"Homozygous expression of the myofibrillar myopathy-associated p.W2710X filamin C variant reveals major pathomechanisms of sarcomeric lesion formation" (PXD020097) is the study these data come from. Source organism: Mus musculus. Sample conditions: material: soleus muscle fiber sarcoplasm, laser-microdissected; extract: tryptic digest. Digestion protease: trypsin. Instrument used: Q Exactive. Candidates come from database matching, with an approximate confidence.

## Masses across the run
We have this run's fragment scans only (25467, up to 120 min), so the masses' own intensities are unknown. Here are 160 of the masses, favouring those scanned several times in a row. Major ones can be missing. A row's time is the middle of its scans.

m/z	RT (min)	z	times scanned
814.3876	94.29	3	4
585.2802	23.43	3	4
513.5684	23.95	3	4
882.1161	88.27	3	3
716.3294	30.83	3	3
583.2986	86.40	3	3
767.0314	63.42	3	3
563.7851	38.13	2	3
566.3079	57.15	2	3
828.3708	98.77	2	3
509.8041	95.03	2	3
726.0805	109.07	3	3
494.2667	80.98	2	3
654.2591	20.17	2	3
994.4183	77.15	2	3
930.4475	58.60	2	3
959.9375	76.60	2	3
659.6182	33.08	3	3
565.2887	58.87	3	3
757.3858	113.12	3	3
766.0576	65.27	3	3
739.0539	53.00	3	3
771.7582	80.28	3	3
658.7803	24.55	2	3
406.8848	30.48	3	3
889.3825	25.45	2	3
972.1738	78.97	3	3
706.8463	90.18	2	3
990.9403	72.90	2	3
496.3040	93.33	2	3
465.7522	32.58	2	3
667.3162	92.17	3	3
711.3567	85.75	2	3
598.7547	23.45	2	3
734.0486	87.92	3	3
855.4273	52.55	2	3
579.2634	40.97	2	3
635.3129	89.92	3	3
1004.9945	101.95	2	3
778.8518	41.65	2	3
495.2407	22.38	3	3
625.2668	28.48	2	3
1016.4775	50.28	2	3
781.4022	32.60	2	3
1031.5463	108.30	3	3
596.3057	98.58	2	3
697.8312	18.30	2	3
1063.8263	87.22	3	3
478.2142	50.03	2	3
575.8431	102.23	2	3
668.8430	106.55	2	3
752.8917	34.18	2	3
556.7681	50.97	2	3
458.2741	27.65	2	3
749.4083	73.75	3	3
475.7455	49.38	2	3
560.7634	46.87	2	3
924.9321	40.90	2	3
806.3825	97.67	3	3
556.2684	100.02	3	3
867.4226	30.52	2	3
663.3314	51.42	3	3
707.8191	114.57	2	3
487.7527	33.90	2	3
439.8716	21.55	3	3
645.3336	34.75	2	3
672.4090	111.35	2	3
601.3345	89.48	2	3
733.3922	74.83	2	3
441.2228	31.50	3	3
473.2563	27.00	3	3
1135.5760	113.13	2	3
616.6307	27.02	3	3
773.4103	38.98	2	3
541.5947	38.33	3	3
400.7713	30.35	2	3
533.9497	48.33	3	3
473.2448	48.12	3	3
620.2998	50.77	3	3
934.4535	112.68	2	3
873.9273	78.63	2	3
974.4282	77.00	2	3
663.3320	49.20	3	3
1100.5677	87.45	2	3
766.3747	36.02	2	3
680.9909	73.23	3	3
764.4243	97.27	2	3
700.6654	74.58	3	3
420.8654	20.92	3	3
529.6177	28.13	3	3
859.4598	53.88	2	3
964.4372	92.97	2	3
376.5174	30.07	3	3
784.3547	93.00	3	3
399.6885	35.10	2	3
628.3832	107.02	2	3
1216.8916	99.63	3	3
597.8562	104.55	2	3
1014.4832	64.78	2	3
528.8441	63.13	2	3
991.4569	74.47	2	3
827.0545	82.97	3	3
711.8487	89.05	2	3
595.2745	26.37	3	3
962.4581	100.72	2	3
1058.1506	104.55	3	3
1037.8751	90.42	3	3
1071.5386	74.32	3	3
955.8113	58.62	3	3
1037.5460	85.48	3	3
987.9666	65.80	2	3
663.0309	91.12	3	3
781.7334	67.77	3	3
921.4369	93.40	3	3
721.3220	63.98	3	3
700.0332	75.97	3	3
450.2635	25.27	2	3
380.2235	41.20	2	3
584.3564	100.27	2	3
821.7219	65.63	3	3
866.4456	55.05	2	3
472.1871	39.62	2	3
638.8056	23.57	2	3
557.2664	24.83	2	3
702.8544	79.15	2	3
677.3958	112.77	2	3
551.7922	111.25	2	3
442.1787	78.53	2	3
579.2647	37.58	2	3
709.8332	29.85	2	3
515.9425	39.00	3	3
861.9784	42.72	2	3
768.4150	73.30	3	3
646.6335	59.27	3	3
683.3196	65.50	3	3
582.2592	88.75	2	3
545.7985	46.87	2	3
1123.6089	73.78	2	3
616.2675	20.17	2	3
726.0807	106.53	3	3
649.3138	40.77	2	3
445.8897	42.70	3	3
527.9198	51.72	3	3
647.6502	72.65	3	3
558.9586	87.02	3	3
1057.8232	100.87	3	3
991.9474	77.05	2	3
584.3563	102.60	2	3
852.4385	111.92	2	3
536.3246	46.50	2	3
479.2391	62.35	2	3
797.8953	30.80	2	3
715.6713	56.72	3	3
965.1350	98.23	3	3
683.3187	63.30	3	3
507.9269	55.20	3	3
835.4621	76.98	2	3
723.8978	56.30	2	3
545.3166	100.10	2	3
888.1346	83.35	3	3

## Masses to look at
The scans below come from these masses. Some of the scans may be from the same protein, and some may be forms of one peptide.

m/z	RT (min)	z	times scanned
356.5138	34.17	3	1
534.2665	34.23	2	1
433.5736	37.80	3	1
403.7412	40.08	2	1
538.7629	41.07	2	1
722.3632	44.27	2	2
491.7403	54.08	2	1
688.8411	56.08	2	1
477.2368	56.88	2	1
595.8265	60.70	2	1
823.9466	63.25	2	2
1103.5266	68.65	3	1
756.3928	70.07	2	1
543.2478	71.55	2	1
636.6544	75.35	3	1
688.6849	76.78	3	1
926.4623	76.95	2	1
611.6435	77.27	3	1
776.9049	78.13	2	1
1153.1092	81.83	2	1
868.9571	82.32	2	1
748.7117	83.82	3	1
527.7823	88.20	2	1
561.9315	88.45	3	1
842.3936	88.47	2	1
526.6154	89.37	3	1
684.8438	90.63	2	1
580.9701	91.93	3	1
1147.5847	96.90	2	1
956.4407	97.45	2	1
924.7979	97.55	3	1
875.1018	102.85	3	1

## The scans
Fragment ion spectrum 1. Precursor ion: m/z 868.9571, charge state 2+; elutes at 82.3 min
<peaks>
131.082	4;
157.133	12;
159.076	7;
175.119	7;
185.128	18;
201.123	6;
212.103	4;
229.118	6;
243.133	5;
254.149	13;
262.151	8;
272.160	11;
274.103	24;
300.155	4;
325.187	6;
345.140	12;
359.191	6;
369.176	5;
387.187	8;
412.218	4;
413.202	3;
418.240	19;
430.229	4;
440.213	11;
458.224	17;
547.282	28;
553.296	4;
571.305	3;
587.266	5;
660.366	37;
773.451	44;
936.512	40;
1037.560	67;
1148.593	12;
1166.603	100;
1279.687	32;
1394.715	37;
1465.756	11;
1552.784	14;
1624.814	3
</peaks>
Shortlist: {"LASADIETYLLEK[Formyl]SR": "90%"}
Matched peaks: 1166.603 y9; 1037.560 y8; 773.451 y6; 936.512 y7; 1394.715 y11; 660.366 y5; 1279.687 y10; 547.282 y4; 274.103 int. SAD; 418.240 y3; 185.128 b2; 458.224 b5; 1552.784 y13; 254.149 b3-H2O; 157.133 a2; 1148.593 y9-H2O; 345.140 int. ASAD; 1465.756 y12; 272.160 b3; 440.213 b5-H2O; 262.151 y2; 387.187 int. SADI; 159.076 int. AS; 175.119 y1; 325.187 b4-H2O; 201.123 int. DI-CO; 229.118 int. DI; 243.133 int. IE; 430.229 a5; 131.082 int. AS-CO; 553.296 b6-H2O; 300.155 int. ADI; 571.305 b6

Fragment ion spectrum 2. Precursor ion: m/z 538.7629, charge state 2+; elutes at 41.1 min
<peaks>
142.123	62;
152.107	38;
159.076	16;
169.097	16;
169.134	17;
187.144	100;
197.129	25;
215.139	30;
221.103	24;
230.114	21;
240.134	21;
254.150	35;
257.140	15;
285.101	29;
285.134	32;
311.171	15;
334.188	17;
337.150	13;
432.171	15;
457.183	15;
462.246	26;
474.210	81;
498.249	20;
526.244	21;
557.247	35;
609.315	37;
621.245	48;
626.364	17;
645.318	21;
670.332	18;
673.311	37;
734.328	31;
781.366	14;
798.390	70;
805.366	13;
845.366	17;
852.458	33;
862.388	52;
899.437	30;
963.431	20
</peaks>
Shortlist: {"LTGAIM[Oxidation]HFGN": "99%"}
Matched peaks: 187.144 a2; 474.210 y4; 798.390 y8-CH4SO; 862.388 y8; 621.245 y5; 557.247 y5-CH4SO; 254.150 b3-H2O; 285.134 int. HF; 734.328 y6; 899.437 y9-CH4SO; 215.139 b2; 285.101 int. M[Oxidation]H; 197.129 b2-H2O; 230.114 int. TGA; 963.431 y9; 670.332 y6-CH4SO; 845.366 y8-NH3; 159.076 int. TG; 457.183 y4-NH3; 432.171 int. M[Oxidation]HF; 257.140 int. HF-CO; 337.150 y3; 805.366 y7

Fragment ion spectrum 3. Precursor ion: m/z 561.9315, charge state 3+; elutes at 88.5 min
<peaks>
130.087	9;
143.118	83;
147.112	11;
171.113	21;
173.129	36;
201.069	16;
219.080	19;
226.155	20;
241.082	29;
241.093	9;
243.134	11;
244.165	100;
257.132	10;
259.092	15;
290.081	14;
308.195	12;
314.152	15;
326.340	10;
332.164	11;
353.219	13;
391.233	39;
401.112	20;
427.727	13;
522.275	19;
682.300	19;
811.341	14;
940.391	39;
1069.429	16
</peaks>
Shortlist: {"GIMSILEEEC[Carbamidomethyl]MFPK": "99%"}
Matched peaks: 244.165 y2; 143.118 a2; 940.391 y7; 391.233 y3; 241.082 int. EE-H2O; 171.113 b2; 226.155 y2-H2O; 219.080 int. MS; 522.275 y4; 682.300 y5; 1069.429 y8; 201.069 int. MS-H2O; 314.152 int. IMS-H2O; 259.092 int. EE; 811.341 y6; 290.081 int. EC[Carbamidomethyl]; 147.112 y1; 332.164 int. IMS; 243.134 int. LE; 130.087 y1-NH3

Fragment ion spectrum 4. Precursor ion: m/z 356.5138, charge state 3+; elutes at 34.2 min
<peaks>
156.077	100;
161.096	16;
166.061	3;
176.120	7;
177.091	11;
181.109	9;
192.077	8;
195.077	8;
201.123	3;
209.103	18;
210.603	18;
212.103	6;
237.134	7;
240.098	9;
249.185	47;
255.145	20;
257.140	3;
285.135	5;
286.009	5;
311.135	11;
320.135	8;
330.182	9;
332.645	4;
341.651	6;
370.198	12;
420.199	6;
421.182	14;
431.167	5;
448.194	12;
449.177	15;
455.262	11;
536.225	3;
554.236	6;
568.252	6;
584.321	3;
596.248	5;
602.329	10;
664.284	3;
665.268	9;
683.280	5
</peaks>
Shortlist: {"QEAHFSLVH": "99%"}
Matched peaks: 156.077 y1; 255.145 y2; 209.103 int. AH; 449.177 b4-NH3; 370.198 y6++; 448.194 b4-H2O; 311.135 b3-H2O; 455.262 y4; 602.329 y5; 240.098 b2-H2O; 181.109 int. AH-CO; 237.134 y2-H2O; 341.651 b6-H2O++; 596.248 b5-NH3; 683.280 b6-NH3; 285.135 int. HF; 201.123 int. SL; 584.321 y5-H2O; 257.140 int. HF-CO

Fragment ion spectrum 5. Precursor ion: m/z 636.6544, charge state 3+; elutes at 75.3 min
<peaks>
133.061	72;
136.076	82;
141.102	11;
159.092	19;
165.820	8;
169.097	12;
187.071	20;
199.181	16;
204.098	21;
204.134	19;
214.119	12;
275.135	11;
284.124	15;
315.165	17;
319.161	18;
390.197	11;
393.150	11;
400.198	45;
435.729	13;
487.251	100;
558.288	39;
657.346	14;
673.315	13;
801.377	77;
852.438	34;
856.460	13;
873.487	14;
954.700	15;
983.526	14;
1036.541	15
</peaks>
Shortlist: {"LLSNLFANYAGADAPADK[Carbamidomethyl]": "30%", "LLSNLFANYAGADAPAD[Carbamidomethyl]K": "10%"}
Matched peaks (top candidate): 487.251 y4; 136.076 Y immonium; 801.377 y8; 558.288 y5; 187.071 int. AD; 204.134 y1; 319.161 y2; 315.165 int. LSN; 199.181 a2; 284.124 int. DAP; 1036.541 b9; 873.487 b8; 856.460 b8-NH3; 673.315 y6; 169.097 int. AP; 390.197 y3; 141.102 int. AP-CO

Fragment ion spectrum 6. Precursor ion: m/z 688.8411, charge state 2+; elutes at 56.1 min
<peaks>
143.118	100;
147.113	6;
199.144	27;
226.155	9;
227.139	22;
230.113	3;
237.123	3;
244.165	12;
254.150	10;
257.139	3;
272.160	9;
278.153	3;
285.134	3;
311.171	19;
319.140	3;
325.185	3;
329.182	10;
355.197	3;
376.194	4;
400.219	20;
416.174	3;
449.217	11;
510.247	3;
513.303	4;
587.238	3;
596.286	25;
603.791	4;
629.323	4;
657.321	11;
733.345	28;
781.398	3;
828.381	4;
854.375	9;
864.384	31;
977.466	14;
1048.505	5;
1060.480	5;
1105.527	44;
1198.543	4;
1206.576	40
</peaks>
Shortlist: {"[Carbamidomethyl]-LTGAIMHFGNMK": "85%"}
Matched peaks: 143.118 a1; 1105.527 y10; 1206.576 y11; 864.384 y7; 733.345 y6; 596.286 y5; 400.219 b4; 311.171 b3-H2O; 977.466 y8; 244.165 a2; 449.217 y4; 254.150 b2-H2O; 329.182 b3; 272.160 b2; 147.113 y1; 1048.505 y9; 513.303 b5; 603.791 y11++; 416.174 int. MHF; 781.398 b7; 257.139 int. HF-CO; 230.113 int. TGA; 319.140 int. FGN; 278.153 y2; 285.134 int. HF

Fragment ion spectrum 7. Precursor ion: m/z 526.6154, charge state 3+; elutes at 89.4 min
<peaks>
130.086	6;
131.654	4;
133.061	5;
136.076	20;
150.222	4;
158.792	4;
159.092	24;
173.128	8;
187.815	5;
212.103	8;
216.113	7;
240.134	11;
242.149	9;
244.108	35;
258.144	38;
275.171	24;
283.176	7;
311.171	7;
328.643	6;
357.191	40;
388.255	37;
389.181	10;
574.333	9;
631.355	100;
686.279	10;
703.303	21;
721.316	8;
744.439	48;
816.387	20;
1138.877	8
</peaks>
Shortlist: {"AGTVDYNILGWLQK": "90%"}
Matched peaks: 631.355 y5; 744.439 y6; 357.191 int. LGW; 258.144 y2-NH3; 388.255 y3; 244.108 int. GW; 275.171 y2; 159.092 W immonium; 703.303 b7-H2O; 136.076 Y immonium; 816.387 b8-H2O; 242.149 int. LQ; 574.333 y4; 721.316 b7; 212.103 b3-H2O; 216.113 int. GW-CO; 311.171 b4-H2O; 130.086 y1-NH3

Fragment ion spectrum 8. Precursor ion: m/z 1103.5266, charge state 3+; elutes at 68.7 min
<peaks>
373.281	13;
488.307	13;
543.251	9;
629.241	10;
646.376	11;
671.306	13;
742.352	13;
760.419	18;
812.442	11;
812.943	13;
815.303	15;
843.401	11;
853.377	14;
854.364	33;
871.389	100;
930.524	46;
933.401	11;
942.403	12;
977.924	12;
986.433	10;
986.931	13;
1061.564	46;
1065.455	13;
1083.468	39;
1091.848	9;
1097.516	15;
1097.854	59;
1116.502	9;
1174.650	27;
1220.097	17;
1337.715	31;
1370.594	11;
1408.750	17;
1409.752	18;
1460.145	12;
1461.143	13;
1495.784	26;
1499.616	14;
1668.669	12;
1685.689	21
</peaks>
Shortlist: {"QREEQAEPDGTEEADKSAYLMGLNSADLLK": "99%"}
Matched peaks: 871.389 b7; 1097.854 p-NH3+++; 1061.564 y10; 930.524 y9; 1083.468 b9; 854.364 b7-NH3; 1337.715 y12; 1174.650 y11; 1495.784 y14; 1685.689 b15; 760.419 y7; 1409.752 y13 iso1; 1408.750 y13; 1097.516 p-H2O+++; 853.377 b7-H2O; 1499.616 b13; 1065.455 b9-H2O; 488.307 y4; 986.931 b18++ iso1; 812.943 y15++ iso1; 671.306 b5; 742.352 b6; 373.281 y3; 977.924 b18-NH3++; 1668.669 b15-NH3; 942.403 b17-NH3++; 646.376 y6; 812.442 y15++; 629.241 int. PDGTEE; 986.433 b18++; 543.251 b4

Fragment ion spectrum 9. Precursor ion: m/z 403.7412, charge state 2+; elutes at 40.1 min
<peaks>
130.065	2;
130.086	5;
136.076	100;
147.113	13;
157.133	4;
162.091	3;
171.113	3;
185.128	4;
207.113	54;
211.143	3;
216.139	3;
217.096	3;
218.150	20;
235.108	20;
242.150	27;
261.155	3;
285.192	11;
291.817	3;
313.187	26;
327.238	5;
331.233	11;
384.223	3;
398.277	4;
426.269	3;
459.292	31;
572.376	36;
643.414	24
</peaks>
Shortlist: {"YAIGALAK": "99%"}
Matched peaks: 136.076 Y immonium; 207.113 a2; 572.376 y6; 459.292 y5; 242.150 int. AIG; 313.187 int. AIGA; 643.414 y7; 235.108 b2; 218.150 y2; 147.113 y1; 331.233 y3; 130.086 y1-NH3; 157.133 int. AI-CO; 185.128 int. AI; 217.096 b2-H2O; 171.113 int. IG

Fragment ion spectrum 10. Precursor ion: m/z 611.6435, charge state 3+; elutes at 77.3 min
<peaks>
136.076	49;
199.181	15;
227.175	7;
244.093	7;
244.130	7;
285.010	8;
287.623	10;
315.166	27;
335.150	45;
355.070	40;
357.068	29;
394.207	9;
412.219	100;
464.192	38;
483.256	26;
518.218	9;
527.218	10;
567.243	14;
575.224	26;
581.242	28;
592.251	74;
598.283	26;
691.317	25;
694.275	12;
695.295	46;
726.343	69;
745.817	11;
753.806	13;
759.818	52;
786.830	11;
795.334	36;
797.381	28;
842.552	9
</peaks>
Shortlist: {"LLSNLFANYAGADAPAD[Dehydrated]K": "40%"}
Matched peaks: 412.219 y4; 726.343 y8; 136.076 Y immonium; 797.381 y9; 315.166 y3; 483.256 y5; 598.283 y6; 199.181 a2; 394.207 y4-H2O; 244.130 y2; 227.175 b2; 244.093 int. GAD

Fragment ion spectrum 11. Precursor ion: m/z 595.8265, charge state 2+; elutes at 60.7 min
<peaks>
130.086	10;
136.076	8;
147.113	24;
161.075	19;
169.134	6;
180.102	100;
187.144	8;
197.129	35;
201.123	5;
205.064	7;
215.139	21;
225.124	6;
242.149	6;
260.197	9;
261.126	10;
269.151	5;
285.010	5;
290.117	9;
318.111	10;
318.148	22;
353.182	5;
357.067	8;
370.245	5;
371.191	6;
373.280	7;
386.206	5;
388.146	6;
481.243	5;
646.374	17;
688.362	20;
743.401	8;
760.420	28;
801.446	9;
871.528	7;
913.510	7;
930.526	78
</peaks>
Compared with scan 8, the neutral mass is about 2117.92 Da lighter. The peaks in common include scan 8's y3, y6, y7 and y9.
Shortlist: {"LM[Oxidation]GLNSADLLK": "99%"}
Matched peaks: 930.526 y9; 197.129 b2-CH4SO; 760.420 y7; 147.113 y1; 318.148 b3; 646.374 y6; 261.126 b2; 130.086 y1-NH3; 260.197 y2; 373.280 y3; 205.064 int. M[Oxidation]G; 388.146 int. NSAD; 386.206 int. LNSA

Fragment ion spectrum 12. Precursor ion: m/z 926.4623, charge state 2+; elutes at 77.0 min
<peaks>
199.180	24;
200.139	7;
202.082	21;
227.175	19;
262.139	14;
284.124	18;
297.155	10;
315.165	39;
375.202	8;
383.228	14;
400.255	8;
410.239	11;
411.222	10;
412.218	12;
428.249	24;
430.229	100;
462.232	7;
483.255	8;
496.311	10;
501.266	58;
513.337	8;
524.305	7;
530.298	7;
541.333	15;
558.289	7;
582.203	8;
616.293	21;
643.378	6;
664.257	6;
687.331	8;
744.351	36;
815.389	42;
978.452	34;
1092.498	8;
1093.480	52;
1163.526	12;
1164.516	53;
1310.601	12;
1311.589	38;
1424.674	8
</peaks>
Shortlist: {"LLSNLFAN[Deamidated]YAGADAPADK": "99%"}
Matched peaks: 430.229 y4; 501.266 y5; 1164.516 y12; 1093.480 y11; 815.389 y9; 315.165 y3-H2O; 1311.589 y13; 744.351 y8; 978.452 y10; 428.249 b4; 199.180 a2; 202.082 int. SN; 616.293 y6; 227.175 b2; 284.124 int. DAP; 541.333 b5; 262.139 y2; 412.218 y4-H2O; 410.239 b4-H2O; 411.222 b4-NH3; 400.255 a4; 375.202 int. NLF; 1424.674 y14; 483.255 y5-H2O; 513.337 a5; 687.331 y7; 524.305 b5-NH3; 462.232 int. SNLF

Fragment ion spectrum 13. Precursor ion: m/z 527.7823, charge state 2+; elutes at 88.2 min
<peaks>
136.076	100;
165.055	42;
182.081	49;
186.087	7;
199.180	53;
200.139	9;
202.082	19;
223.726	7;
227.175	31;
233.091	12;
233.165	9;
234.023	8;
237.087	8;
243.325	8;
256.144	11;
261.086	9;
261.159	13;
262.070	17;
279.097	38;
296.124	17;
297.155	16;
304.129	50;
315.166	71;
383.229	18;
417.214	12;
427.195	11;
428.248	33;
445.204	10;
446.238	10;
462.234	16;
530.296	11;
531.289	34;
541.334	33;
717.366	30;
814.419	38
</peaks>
Against scan 12, this peptide measures about 797.36 Da lighter. Shared peaks include that scan's b2, b4 and b5. Moved by the same mass: that scan's y11 to 296.124 (y2 here).
Shortlist: {"LLSNLFANY": "99%"}
Matched peaks: 136.076 Y immonium; 315.166 int. LSN; 199.180 a2; 182.081 y1; 279.097 y2-NH3; 428.248 b4; 541.334 b5; 227.175 b2; 202.082 int. SN; 296.124 y2; 462.234 int. SNLF; 297.155 int. LSN-H2O; 261.159 int. LF; 446.238 int. NLFA; 233.165 int. LF-CO; 186.087 int. AN

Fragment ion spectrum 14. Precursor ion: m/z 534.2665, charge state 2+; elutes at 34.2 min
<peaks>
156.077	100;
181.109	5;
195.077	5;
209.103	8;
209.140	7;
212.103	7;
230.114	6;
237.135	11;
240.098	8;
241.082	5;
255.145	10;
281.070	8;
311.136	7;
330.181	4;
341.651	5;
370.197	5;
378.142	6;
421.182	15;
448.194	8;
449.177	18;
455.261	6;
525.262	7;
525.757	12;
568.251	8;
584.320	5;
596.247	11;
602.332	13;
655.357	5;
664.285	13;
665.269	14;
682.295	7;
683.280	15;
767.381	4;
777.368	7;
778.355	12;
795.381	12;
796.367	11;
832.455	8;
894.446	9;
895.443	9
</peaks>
The same neutral mass as scan 4, at another charge and at about the same time. Recurring here: scan 4's y1, y2, y4, y5 and y6++.
Shortlist: {"QEAHFSLVH": "99%"}
Matched peaks: 156.077 y1; 449.177 b4-NH3; 683.280 b6-NH3; 602.332 y5; 525.757 p-NH3++; 795.381 b7-H2O; 596.247 b5-NH3; 796.367 b7-NH3; 237.135 y2-H2O; 255.145 y2; 895.443 b8-H2O iso1; 894.446 b8-H2O; 240.098 b2-H2O; 448.194 b4-H2O; 209.103 int. AH; 311.136 b3-H2O; 682.295 b6-H2O; 525.262 p-H2O++; 230.114 a2; 455.261 y4; 584.320 y5-H2O; 181.109 int. AH-CO; 341.651 b6-H2O++; 241.082 b2-NH3; 370.197 y6++

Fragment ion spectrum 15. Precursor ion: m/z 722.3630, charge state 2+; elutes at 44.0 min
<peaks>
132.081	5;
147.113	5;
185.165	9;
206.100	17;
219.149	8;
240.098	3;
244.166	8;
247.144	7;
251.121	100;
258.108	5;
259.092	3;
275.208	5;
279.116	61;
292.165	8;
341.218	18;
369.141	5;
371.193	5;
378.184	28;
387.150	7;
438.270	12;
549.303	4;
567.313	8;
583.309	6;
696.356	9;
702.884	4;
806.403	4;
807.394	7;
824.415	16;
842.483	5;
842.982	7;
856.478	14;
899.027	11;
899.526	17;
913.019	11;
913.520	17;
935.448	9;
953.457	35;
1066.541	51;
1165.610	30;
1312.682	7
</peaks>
Shortlist: {"MFVLEQEEYKK": "99%"}
Matched peaks: 251.121 a2; 279.116 b2; 1066.541 y8; 953.457 y7; 1165.610 y9; 378.184 b3; 824.415 y6; 438.270 y3; 696.356 y5; 935.448 y7-H2O; 219.149 int. FV-CO; 567.313 y4; 292.165 int. YK; 807.394 y6-NH3; 387.150 int. EQE; 1312.682 y10; 247.144 int. FV; 583.309 y9++; 258.108 int. EQ; 275.208 y2; 147.113 y1; 369.141 int. EQE-H2O; 371.193 int. LEQ; 549.303 y4-H2O; 806.403 y6-H2O; 240.098 int. EQ-H2O; 259.092 int. EE

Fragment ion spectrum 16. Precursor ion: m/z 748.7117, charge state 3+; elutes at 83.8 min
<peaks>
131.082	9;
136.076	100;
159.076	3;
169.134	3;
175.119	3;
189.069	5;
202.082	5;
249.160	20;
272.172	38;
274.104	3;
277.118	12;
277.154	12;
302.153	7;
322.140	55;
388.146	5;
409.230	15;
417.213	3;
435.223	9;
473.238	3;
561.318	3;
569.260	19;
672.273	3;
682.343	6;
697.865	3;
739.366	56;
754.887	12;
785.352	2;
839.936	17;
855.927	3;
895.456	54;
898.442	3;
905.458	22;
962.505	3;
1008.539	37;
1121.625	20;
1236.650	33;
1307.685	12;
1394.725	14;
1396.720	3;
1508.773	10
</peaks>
Shortlist: {"SAYLMGLNSADLLK[Formyl]GLC[Carbamidomethyl]HPR": "90%"}
Matched peaks: 136.076 Y immonium; 739.366 y6; 322.140 b3; 895.456 y7; 272.172 y2; 1008.539 y8; 1236.650 y10; 905.458 y16++; 249.160 int. YL-CO; 1121.625 y9; 569.260 y4; 839.936 y15++; 409.230 y3; 1394.725 y12; 1307.685 y11; 754.887 y13++; 277.154 int. YL; 1508.773 y13; 435.223 b4; 131.082 a2; 302.153 int. LMG; 682.343 y5; 388.146 int. NSAD; 202.082 int. NS; 189.069 int. MG; 175.119 y1; 159.076 b2; 697.865 y12++; 417.213 b4-H2O; 561.318 y9++; 274.104 int. SAD

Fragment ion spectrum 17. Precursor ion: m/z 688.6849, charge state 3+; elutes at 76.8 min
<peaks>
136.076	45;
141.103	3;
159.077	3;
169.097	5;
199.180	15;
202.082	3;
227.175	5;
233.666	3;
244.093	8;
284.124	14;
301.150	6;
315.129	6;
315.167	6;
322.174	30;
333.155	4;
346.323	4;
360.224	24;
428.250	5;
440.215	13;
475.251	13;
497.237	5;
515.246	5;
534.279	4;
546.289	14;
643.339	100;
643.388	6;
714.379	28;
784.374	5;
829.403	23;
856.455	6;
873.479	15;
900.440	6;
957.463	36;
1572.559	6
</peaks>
Shortlist: {"LLSNLFANYAGADAPADK[Formyl]GK": "85%"}
Matched peaks: 643.339 y6; 136.076 Y immonium; 957.463 y10; 322.174 y6++; 714.379 y7; 360.224 y3; 829.403 y8; 199.180 a2; 873.479 b8; 284.124 int. DAP; 546.289 y5; 440.215 int. PADK[Formyl]; 475.251 y4; 244.093 int. GAD; 315.167 int. LSN; 315.129 int. AGAD; 900.440 y9; 856.455 b8-NH3; 227.175 b2; 497.237 int. PADK[Formyl]G; 428.250 b4; 169.097 int. AP; 333.155 int. FAN; 202.082 int. SN; 141.103 int. AP-CO

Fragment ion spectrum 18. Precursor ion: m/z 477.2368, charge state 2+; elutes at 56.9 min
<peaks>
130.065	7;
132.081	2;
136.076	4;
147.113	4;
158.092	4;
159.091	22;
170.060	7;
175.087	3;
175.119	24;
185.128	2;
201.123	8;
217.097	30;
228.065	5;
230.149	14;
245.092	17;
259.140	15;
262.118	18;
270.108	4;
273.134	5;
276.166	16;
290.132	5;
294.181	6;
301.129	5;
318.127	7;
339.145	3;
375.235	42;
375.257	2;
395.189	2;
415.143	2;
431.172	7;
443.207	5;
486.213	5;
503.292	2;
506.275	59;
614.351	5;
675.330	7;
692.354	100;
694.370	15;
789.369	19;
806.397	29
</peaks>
Shortlist: {"FNWMVTR": "99%"}
Matched peaks: 692.354 y5; 506.275 y4; 375.235 y3; 806.397 y6; 175.119 y1; 159.091 W immonium; 789.369 y6-NH3; 262.118 b2; 245.092 b2-NH3; 276.166 y2; 259.140 y2-NH3; 201.123 int. VT; 431.172 b3-NH3; 675.330 y5-NH3; 318.127 int. WM; 290.132 int. WM-CO; 273.134 int. NW-CO; 301.129 int. NW; 158.092 y1-NH3; 395.189 y6-NH3++

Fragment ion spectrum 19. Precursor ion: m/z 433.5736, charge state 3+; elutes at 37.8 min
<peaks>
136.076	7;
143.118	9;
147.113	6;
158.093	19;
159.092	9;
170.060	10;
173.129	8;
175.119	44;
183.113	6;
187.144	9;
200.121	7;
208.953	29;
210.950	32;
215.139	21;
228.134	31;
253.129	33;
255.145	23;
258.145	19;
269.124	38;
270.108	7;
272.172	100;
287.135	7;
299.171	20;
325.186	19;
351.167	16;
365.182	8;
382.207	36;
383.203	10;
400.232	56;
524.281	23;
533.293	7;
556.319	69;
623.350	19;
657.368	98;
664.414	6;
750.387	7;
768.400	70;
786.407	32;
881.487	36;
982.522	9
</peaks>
Shortlist: {"INATLETK[Formyl]QPR": "90%"}
Matched peaks: 272.172 y2; 657.368 y5; 768.400 y6-H2O; 556.319 y4; 400.232 y3; 175.119 y1; 269.124 int. NAT-H2O; 382.207 b4-H2O; 786.407 y6; 228.134 b2; 255.145 y2-NH3; 215.139 int. TL; 299.171 b3; 258.145 int. TK[Formyl]; 158.093 y1-NH3; 383.203 y3-NH3; 187.144 int. TL-CO; 287.135 int. NAT

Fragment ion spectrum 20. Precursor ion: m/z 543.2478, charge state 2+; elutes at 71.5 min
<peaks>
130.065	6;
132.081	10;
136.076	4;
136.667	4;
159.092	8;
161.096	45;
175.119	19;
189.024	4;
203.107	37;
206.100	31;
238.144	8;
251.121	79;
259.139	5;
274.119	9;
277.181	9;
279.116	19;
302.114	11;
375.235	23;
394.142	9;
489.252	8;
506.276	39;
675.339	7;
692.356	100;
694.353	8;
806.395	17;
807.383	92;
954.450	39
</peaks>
Relative to scan 18, this peptide measures about 132.02 Da heavier. Shared peaks include scan 18's y1, y3, y4 and y5. Shifted by that mass: scan 18's b2 to 394.142 (b3 here).
Shortlist: {"MFN[Deamidated]WMVTR": "99%"}
Matched peaks: 692.356 y5; 807.383 y6; 251.121 a2; 954.450 y7; 506.276 y4; 375.235 y3; 175.119 y1; 279.116 b2; 302.114 int. N[Deamidated]W; 274.119 int. N[Deamidated]W-CO; 394.142 b3; 159.092 W immonium; 489.252 y4-NH3; 259.139 y2-NH3

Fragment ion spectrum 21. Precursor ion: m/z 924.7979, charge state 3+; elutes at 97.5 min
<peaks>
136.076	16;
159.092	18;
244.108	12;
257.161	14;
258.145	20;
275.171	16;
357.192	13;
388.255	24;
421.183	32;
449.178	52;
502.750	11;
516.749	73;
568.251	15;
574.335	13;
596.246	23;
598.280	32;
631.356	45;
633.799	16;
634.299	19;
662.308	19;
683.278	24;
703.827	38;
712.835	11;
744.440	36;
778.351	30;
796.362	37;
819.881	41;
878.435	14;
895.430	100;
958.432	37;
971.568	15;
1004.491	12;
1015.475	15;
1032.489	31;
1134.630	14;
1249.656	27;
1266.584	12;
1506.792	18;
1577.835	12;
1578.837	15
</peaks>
Compared with scan 7, the neutral mass is about 1194.55 Da heavier. Recurring here: that scan's y2, y3, y4, y5 and y6.
Shortlist: {"[Gln->pyro-Glu]-QEAHFSLVHYAGTVDYNILGWLQK": "99%"}
Matched peaks: 895.430 b8; 516.749 b9++; 449.178 b4; 631.356 y5; 819.881 b15++; 703.827 b13-H2O++; 796.362 b7; 958.432 b17++; 744.440 y6; 598.280 b10++; 421.183 a4; 1032.489 b9; 778.351 b7-H2O; 1249.656 y10; 388.255 y3; 683.278 b6; 596.246 b5; 258.145 y2-NH3; 634.299 b11++ iso1; 662.308 b12++; 159.092 W immonium; 1506.792 y13; 633.799 b11++; 136.076 Y immonium; 275.171 y2; 971.568 y8; 1578.837 y14 iso1; 568.251 a5; 257.161 y2-H2O; 1134.630 y9; 357.192 int. LGW; 574.335 y4; 244.108 int. GW; 1004.491 a9; 1266.584 b11; 1577.835 y14; 712.835 b13++

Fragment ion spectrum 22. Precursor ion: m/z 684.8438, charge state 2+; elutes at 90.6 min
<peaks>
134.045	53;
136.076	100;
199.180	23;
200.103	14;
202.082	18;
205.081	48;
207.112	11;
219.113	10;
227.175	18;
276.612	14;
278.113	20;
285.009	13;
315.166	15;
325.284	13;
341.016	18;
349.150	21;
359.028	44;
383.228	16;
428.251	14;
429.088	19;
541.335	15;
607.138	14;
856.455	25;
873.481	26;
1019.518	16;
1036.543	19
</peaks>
Compared with scan 13, the neutral mass is about 314.12 Da heavier. Recurring here: that scan's b2, b4 and b5.
Shortlist: {"LLSNLFANYAGAD": "99%"}
Matched peaks: 136.076 Y immonium; 134.045 y1; 205.081 y2; 873.481 b8; 856.455 b8-NH3; 199.180 a2; 349.150 int. ANY; 278.113 int. NY; 1036.543 b9; 227.175 b2; 202.082 int. SN; 1019.518 b9-NH3; 541.335 b5; 315.166 int. LSN; 200.103 int. AGA; 428.251 b4; 219.113 int. FA

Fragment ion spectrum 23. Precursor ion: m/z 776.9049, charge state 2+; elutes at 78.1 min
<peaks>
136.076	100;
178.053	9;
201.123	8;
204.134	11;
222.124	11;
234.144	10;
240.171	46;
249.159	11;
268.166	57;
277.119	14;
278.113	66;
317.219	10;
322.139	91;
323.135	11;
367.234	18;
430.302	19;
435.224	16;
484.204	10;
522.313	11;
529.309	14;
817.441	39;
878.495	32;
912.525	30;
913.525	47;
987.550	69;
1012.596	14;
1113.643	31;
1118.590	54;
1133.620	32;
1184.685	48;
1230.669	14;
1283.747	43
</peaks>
Shortlist: no confident match

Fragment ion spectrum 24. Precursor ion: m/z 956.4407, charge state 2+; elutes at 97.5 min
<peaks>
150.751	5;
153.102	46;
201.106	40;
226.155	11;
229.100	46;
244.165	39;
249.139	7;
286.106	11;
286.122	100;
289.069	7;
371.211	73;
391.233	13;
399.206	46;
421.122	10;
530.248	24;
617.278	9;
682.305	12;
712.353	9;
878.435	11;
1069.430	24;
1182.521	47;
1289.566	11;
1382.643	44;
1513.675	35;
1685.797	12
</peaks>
Relative to scan 3, this peptide measures about 228.09 Da heavier. Shared peaks include that scan's y2, y3, y5 and y8. Moved by the same mass: scan 3's b2 to 399.206 (b4 here).
Shortlist: {"PMGIMSILEEEC[Carbamidomethyl]MFPK": "99%"}
Matched peaks: 286.122 b3; 371.211 a4; 1182.521 y9; 229.100 b2; 399.206 b4; 1382.643 y11; 201.106 a2; 244.165 y2; 1513.675 y12; 530.248 b5; 1069.430 y8; 391.233 y3; 682.305 y5; 226.155 y2-H2O; 421.122 int. EC[Carbamidomethyl]M; 712.353 b7-H2O; 617.278 b6

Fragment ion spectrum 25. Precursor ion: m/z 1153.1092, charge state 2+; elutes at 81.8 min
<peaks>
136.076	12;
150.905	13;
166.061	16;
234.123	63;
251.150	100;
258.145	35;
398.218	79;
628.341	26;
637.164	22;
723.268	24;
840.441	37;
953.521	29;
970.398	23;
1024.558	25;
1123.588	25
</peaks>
Shortlist: {"IHFGATGK[Formyl]LASADIETYLLEK": "40%"}
Matched peaks: 251.150 b2; 398.218 b3; 840.441 b8; 258.145 y2-H2O; 953.521 b9; 1024.558 b10; 1123.588 y9; 136.076 Y immonium

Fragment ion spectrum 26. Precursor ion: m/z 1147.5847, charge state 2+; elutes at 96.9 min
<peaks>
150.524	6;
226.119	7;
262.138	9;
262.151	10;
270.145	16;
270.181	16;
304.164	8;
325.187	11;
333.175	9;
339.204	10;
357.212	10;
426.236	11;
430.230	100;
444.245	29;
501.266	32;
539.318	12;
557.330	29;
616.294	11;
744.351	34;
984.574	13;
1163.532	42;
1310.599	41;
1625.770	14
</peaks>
Shortlist: {"SSLK[Formyl]LLSNLFANYAGADAPADK": "35%"}
Matched peaks: 430.230 y4; 1163.532 y12; 1310.599 y13; 744.351 y8; 501.266 y5; 444.245 b4; 557.330 b5; 270.181 int. LK[Formyl]; 270.145 b3-H2O; 984.574 b9; 539.318 b5-H2O; 426.236 b4-H2O; 616.294 y6; 357.212 int. SLK[Formyl]; 339.204 int. SLK[Formyl]-H2O; 262.138 y2; 333.175 y3

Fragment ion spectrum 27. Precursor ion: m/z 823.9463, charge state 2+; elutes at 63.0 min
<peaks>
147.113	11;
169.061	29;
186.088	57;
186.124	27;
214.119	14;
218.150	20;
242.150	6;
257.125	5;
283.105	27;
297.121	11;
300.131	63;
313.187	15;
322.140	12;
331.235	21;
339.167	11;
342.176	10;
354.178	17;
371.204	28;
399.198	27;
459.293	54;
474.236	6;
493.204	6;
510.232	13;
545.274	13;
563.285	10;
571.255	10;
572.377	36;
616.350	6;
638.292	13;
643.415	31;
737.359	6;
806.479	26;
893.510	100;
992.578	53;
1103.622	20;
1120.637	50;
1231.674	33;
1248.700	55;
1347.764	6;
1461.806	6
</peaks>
Relative to scan 9, the neutral mass is about 840.41 Da heavier. Shared peaks include that scan's y1, y2, y3, y5, y6 and y7.
Shortlist: {"GQNVQQVSYAIGALAK": "99%"}
Matched peaks: 893.510 y9; 300.131 b3; 186.088 b2; 1248.700 y12; 459.293 y5; 992.578 y10; 1120.637 y11; 572.377 y6; 1231.674 y12-NH3; 643.415 y7; 169.061 b2-NH3; 371.204 a4; 283.105 b3-NH3; 399.198 b4; 186.124 int. NV-CO; 806.479 y8; 331.235 y3; 218.150 y2; 313.187 int. AIGA; 214.119 int. NV; 510.232 b5-NH3; 638.292 b6-NH3; 322.140 int. SYA; 147.113 y1; 342.176 int. QNV; 737.359 b7-NH3; 1461.806 y14; 1347.764 y13; 242.150 int. AIG; 257.125 int. QQ

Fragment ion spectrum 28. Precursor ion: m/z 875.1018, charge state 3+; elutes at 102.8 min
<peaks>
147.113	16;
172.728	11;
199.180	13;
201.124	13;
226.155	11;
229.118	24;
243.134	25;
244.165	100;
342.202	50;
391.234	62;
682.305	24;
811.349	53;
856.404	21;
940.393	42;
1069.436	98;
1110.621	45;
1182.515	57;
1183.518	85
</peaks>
Compared with scan 24, this peptide measures about 711.42 Da heavier. The peaks in common include scan 24's y2, y3, y5, y8 and y9. Moved by the same mass: scan 24's b4 to 1110.621 (b10 here).
Shortlist: {"IDLIEKPMGIMSILEEEC[Carbamidomethyl]MFPK": "99%"}
Matched peaks: 244.165 y2; 1069.436 y8; 391.234 y3; 1182.515 y9; 811.349 y6; 342.202 b3; 1110.621 b10; 940.393 y7; 243.134 int. IE; 682.305 y5; 229.118 b2; 147.113 y1; 201.124 a2; 226.155 y2-H2O

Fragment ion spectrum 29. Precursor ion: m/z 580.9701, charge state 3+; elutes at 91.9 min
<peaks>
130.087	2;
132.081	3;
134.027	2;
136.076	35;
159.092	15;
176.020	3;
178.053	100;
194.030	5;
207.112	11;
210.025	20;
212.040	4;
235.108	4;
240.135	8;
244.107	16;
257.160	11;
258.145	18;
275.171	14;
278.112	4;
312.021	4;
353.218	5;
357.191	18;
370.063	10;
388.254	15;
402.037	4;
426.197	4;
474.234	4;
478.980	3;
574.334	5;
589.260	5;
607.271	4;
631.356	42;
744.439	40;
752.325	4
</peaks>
Against scan 7, this peptide measures about 163.06 Da heavier. Shared peaks include that scan's y2, y3, y4, y5 and y6.
Shortlist: {"YAGTVDYNILGWLQK": "99%"}
Matched peaks: 631.356 y5; 744.439 y6; 136.076 Y immonium; 258.145 y2-NH3; 357.191 int. LGW; 244.107 int. GW; 388.254 y3; 159.092 W immonium; 275.171 y2; 257.160 y2-H2O; 207.112 a2; 574.334 y4; 589.260 b6-H2O; 235.108 b2; 752.325 b7-H2O; 474.234 b5-H2O; 278.112 int. YN; 607.271 b6; 130.087 y1-NH3

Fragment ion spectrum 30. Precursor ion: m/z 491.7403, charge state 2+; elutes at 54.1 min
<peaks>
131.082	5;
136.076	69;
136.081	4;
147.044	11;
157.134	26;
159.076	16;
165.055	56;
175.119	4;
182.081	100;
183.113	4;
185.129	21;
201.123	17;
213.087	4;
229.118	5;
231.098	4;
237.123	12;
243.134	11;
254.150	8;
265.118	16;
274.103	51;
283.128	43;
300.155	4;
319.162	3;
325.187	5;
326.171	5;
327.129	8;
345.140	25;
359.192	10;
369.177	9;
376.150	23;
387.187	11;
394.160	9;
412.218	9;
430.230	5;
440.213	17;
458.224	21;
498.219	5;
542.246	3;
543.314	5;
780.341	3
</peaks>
Relative to scan 1, this peptide measures about 754.43 Da lighter. The peaks in common include scan 1's b2 and b5. Moved by the same mass: scan 1's y7 to 182.081 (y1 here), y8 to 283.128 (y2 here).
Shortlist: {"LASADIETY": "98%"}
Matched peaks: 182.081 y1; 136.076 Y immonium; 274.103 int. SAD; 283.128 y2; 157.134 a2; 345.140 int. ASAD; 185.129 b2; 458.224 b5; 440.213 b5-H2O; 201.123 int. DI-CO; 159.076 int. AS; 265.118 y2-H2O; 387.187 int. SADI; 243.134 int. IE; 394.160 y3-H2O; 254.150 b3-H2O; 430.230 a5; 131.082 int. AS-CO; 229.118 int. DI; 325.187 b4-H2O; 213.087 int. ET-H2O; 300.155 int. ADI; 231.098 int. ET; 780.341 y7-H2O

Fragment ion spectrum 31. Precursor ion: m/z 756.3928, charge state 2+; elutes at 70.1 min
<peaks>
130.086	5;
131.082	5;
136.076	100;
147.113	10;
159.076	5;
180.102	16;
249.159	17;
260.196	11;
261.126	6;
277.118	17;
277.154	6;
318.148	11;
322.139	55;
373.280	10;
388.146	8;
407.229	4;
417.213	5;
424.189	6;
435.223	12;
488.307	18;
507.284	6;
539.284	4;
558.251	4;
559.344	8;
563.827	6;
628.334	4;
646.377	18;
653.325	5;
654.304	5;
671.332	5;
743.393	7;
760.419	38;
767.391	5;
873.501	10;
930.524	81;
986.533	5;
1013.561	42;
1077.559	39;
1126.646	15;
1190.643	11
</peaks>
Relative to scan 11, the neutral mass is about 321.13 Da heavier. Shared peaks include scan 11's y1, y2, y3, y6, y7 and y9.
Shortlist: {"SAYLM[Oxidation]GLNSADLLK": "99%"}
Matched peaks: 136.076 Y immonium; 930.524 y9; 322.139 b3; 1013.561 y10-CH4SO; 1077.559 y10; 760.419 y7; 646.377 y6; 488.307 y4; 249.159 int. YL-CO; 1126.646 y11-CH4SO; 435.223 b4; 1190.643 y11; 318.148 int. LM[Oxidation]G; 260.196 y2; 873.501 y8; 373.280 y3; 147.113 y1; 388.146 int. NSAD; 559.344 y5; 743.393 y7-NH3; 507.284 y10-CH4SO++; 277.154 int. YL; 424.189 int. YLM[Oxidation]; 261.126 int. LM[Oxidation]; 130.086 y1-NH3; 159.076 b2; 417.213 b4-H2O; 131.082 a2; 407.229 a4; 539.284 y10++

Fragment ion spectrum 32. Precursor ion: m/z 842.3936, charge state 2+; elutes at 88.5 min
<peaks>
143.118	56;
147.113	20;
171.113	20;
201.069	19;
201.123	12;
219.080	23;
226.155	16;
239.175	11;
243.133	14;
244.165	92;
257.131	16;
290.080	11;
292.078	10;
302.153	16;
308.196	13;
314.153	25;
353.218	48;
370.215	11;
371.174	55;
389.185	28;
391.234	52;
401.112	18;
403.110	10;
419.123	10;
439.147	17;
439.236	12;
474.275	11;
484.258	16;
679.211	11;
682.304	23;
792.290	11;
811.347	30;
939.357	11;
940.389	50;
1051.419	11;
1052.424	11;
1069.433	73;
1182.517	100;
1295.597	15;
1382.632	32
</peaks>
Same neutral mass as scan 3, in a different charge state and at about the same time. Recurring here: that scan's b2, y1, y2, y3, y5, y6, y7 and y8.
Shortlist: {"GIMSILEEEC[Carbamidomethyl]MFPK": "99%"}
Matched peaks: 1182.517 y9; 244.165 y2; 1069.433 y8; 143.118 a2; 371.174 b4-H2O; 391.234 y3; 940.389 y7; 1382.632 y11; 811.347 y6; 389.185 b4; 682.304 y5; 219.080 int. MS; 171.113 b2; 147.113 y1; 201.069 int. MS-H2O; 401.112 int. EEC[Carbamidomethyl]-H2O; 439.147 int. C[Carbamidomethyl]MF; 302.153 b3; 226.155 y2-H2O; 484.258 b5-H2O; 1295.597 y10; 243.133 int. LE; 201.123 int. SI; 1052.424 y8-H2O iso1; 290.080 int. EC[Carbamidomethyl]; 1051.419 y8-H2O; 292.078 int. C[Carbamidomethyl]M; 419.123 int. EEC[Carbamidomethyl]

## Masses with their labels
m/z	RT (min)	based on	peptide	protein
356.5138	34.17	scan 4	QEAHFSLVH	Myh7 (or a close relative)
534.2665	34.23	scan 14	QEAHFSLVH	Myh7 (or a close relative)
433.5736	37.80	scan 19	INATLETK[Formyl]QPR	Myh7 (or a close relative)
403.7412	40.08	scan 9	YAIGALAK	Myh7
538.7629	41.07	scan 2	LTGAIM[Oxidation]HFGN	Myh7
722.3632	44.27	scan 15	MFVLEQEEYKK	Myh7 (or a close relative)
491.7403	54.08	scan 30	LASADIETY	Myh7 (or a close relative)
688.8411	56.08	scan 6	[Carbamidomethyl]-LTGAIMHFGNMK	Myh7
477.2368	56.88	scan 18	FNWMVTR	Myh7 (or a close relative)
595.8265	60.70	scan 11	LM[Oxidation]GLNSADLLK	Myh7 (or a close relative)
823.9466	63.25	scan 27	GQNVQQVSYAIGALAK	Myh7
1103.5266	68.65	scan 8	QREEQAEPDGTEEADKSAYLMGLNSADLLK	Myh7
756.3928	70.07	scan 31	SAYLM[Oxidation]GLNSADLLK	Myh7 (or a close relative)
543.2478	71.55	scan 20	MFN[Deamidated]WMVTR	Myh7 (or a close relative)
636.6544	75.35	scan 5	LLSNLFANYAGADAPADK[Carbamidomethyl] (only a guess)	Myh7, if the peptide is right
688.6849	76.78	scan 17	LLSNLFANYAGADAPADK[Formyl]GK	Myh7
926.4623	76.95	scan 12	LLSNLFAN[Deamidated]YAGADAPADK	Myh7
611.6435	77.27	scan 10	LLSNLFANYAGADAPAD[Dehydrated]K (only a guess)	Myh7, if the peptide is right
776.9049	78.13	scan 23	unassigned	-
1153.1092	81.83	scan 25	IHFGATGK[Formyl]LASADIETYLLEK (only a guess)	Myh7 (or a close relative), if the peptide is right
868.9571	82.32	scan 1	LASADIETYLLEK[Formyl]SR	Myh7 (or a close relative)
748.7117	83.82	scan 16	SAYLMGLNSADLLK[Formyl]GLC[Carbamidomethyl]HPR	Myh7 (or a close relative)
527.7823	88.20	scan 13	LLSNLFANY	Myh7
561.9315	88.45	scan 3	GIMSILEEEC[Carbamidomethyl]MFPK	Myh7 (or a close relative)
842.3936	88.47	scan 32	GIMSILEEEC[Carbamidomethyl]MFPK	Myh7 (or a close relative)
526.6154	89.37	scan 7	AGTVDYNILGWLQK	Myh7
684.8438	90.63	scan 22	LLSNLFANYAGAD	Myh7
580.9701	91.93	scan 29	YAGTVDYNILGWLQK	Myh7
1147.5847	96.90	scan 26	SSLK[Formyl]LLSNLFANYAGADAPADK (only a guess)	Myh7, if the peptide is right
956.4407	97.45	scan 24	PMGIMSILEEEC[Carbamidomethyl]MFPK	Myh7 (or a close relative)
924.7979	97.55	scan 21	[Gln->pyro-Glu]-QEAHFSLVHYAGTVDYNILGWLQK	Myh7
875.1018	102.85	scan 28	IDLIEKPMGIMSILEEEC[Carbamidomethyl]MFPK	Myh7 (or a close relative)

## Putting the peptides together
- Scans 1, 2, 3, 4, 6, 7, 8, 9, 11, 12, 13, 14, 15, 16, 17, 18, 19, 20, 21, 22, 24, 27, 28, 29, 30, 31 and 32: 25 peptides of Myosin-7 (Myh7, Q91Z83). These scans cover residues 258-272, 352-363, 368-403, 414-429, 435-453, 493-503, 521-542, 573-596 and 616-635 of its 1935 residues. 13 of the peptides could also come from a close relative. Scans 5, 10, 25 and 26 may belong here too.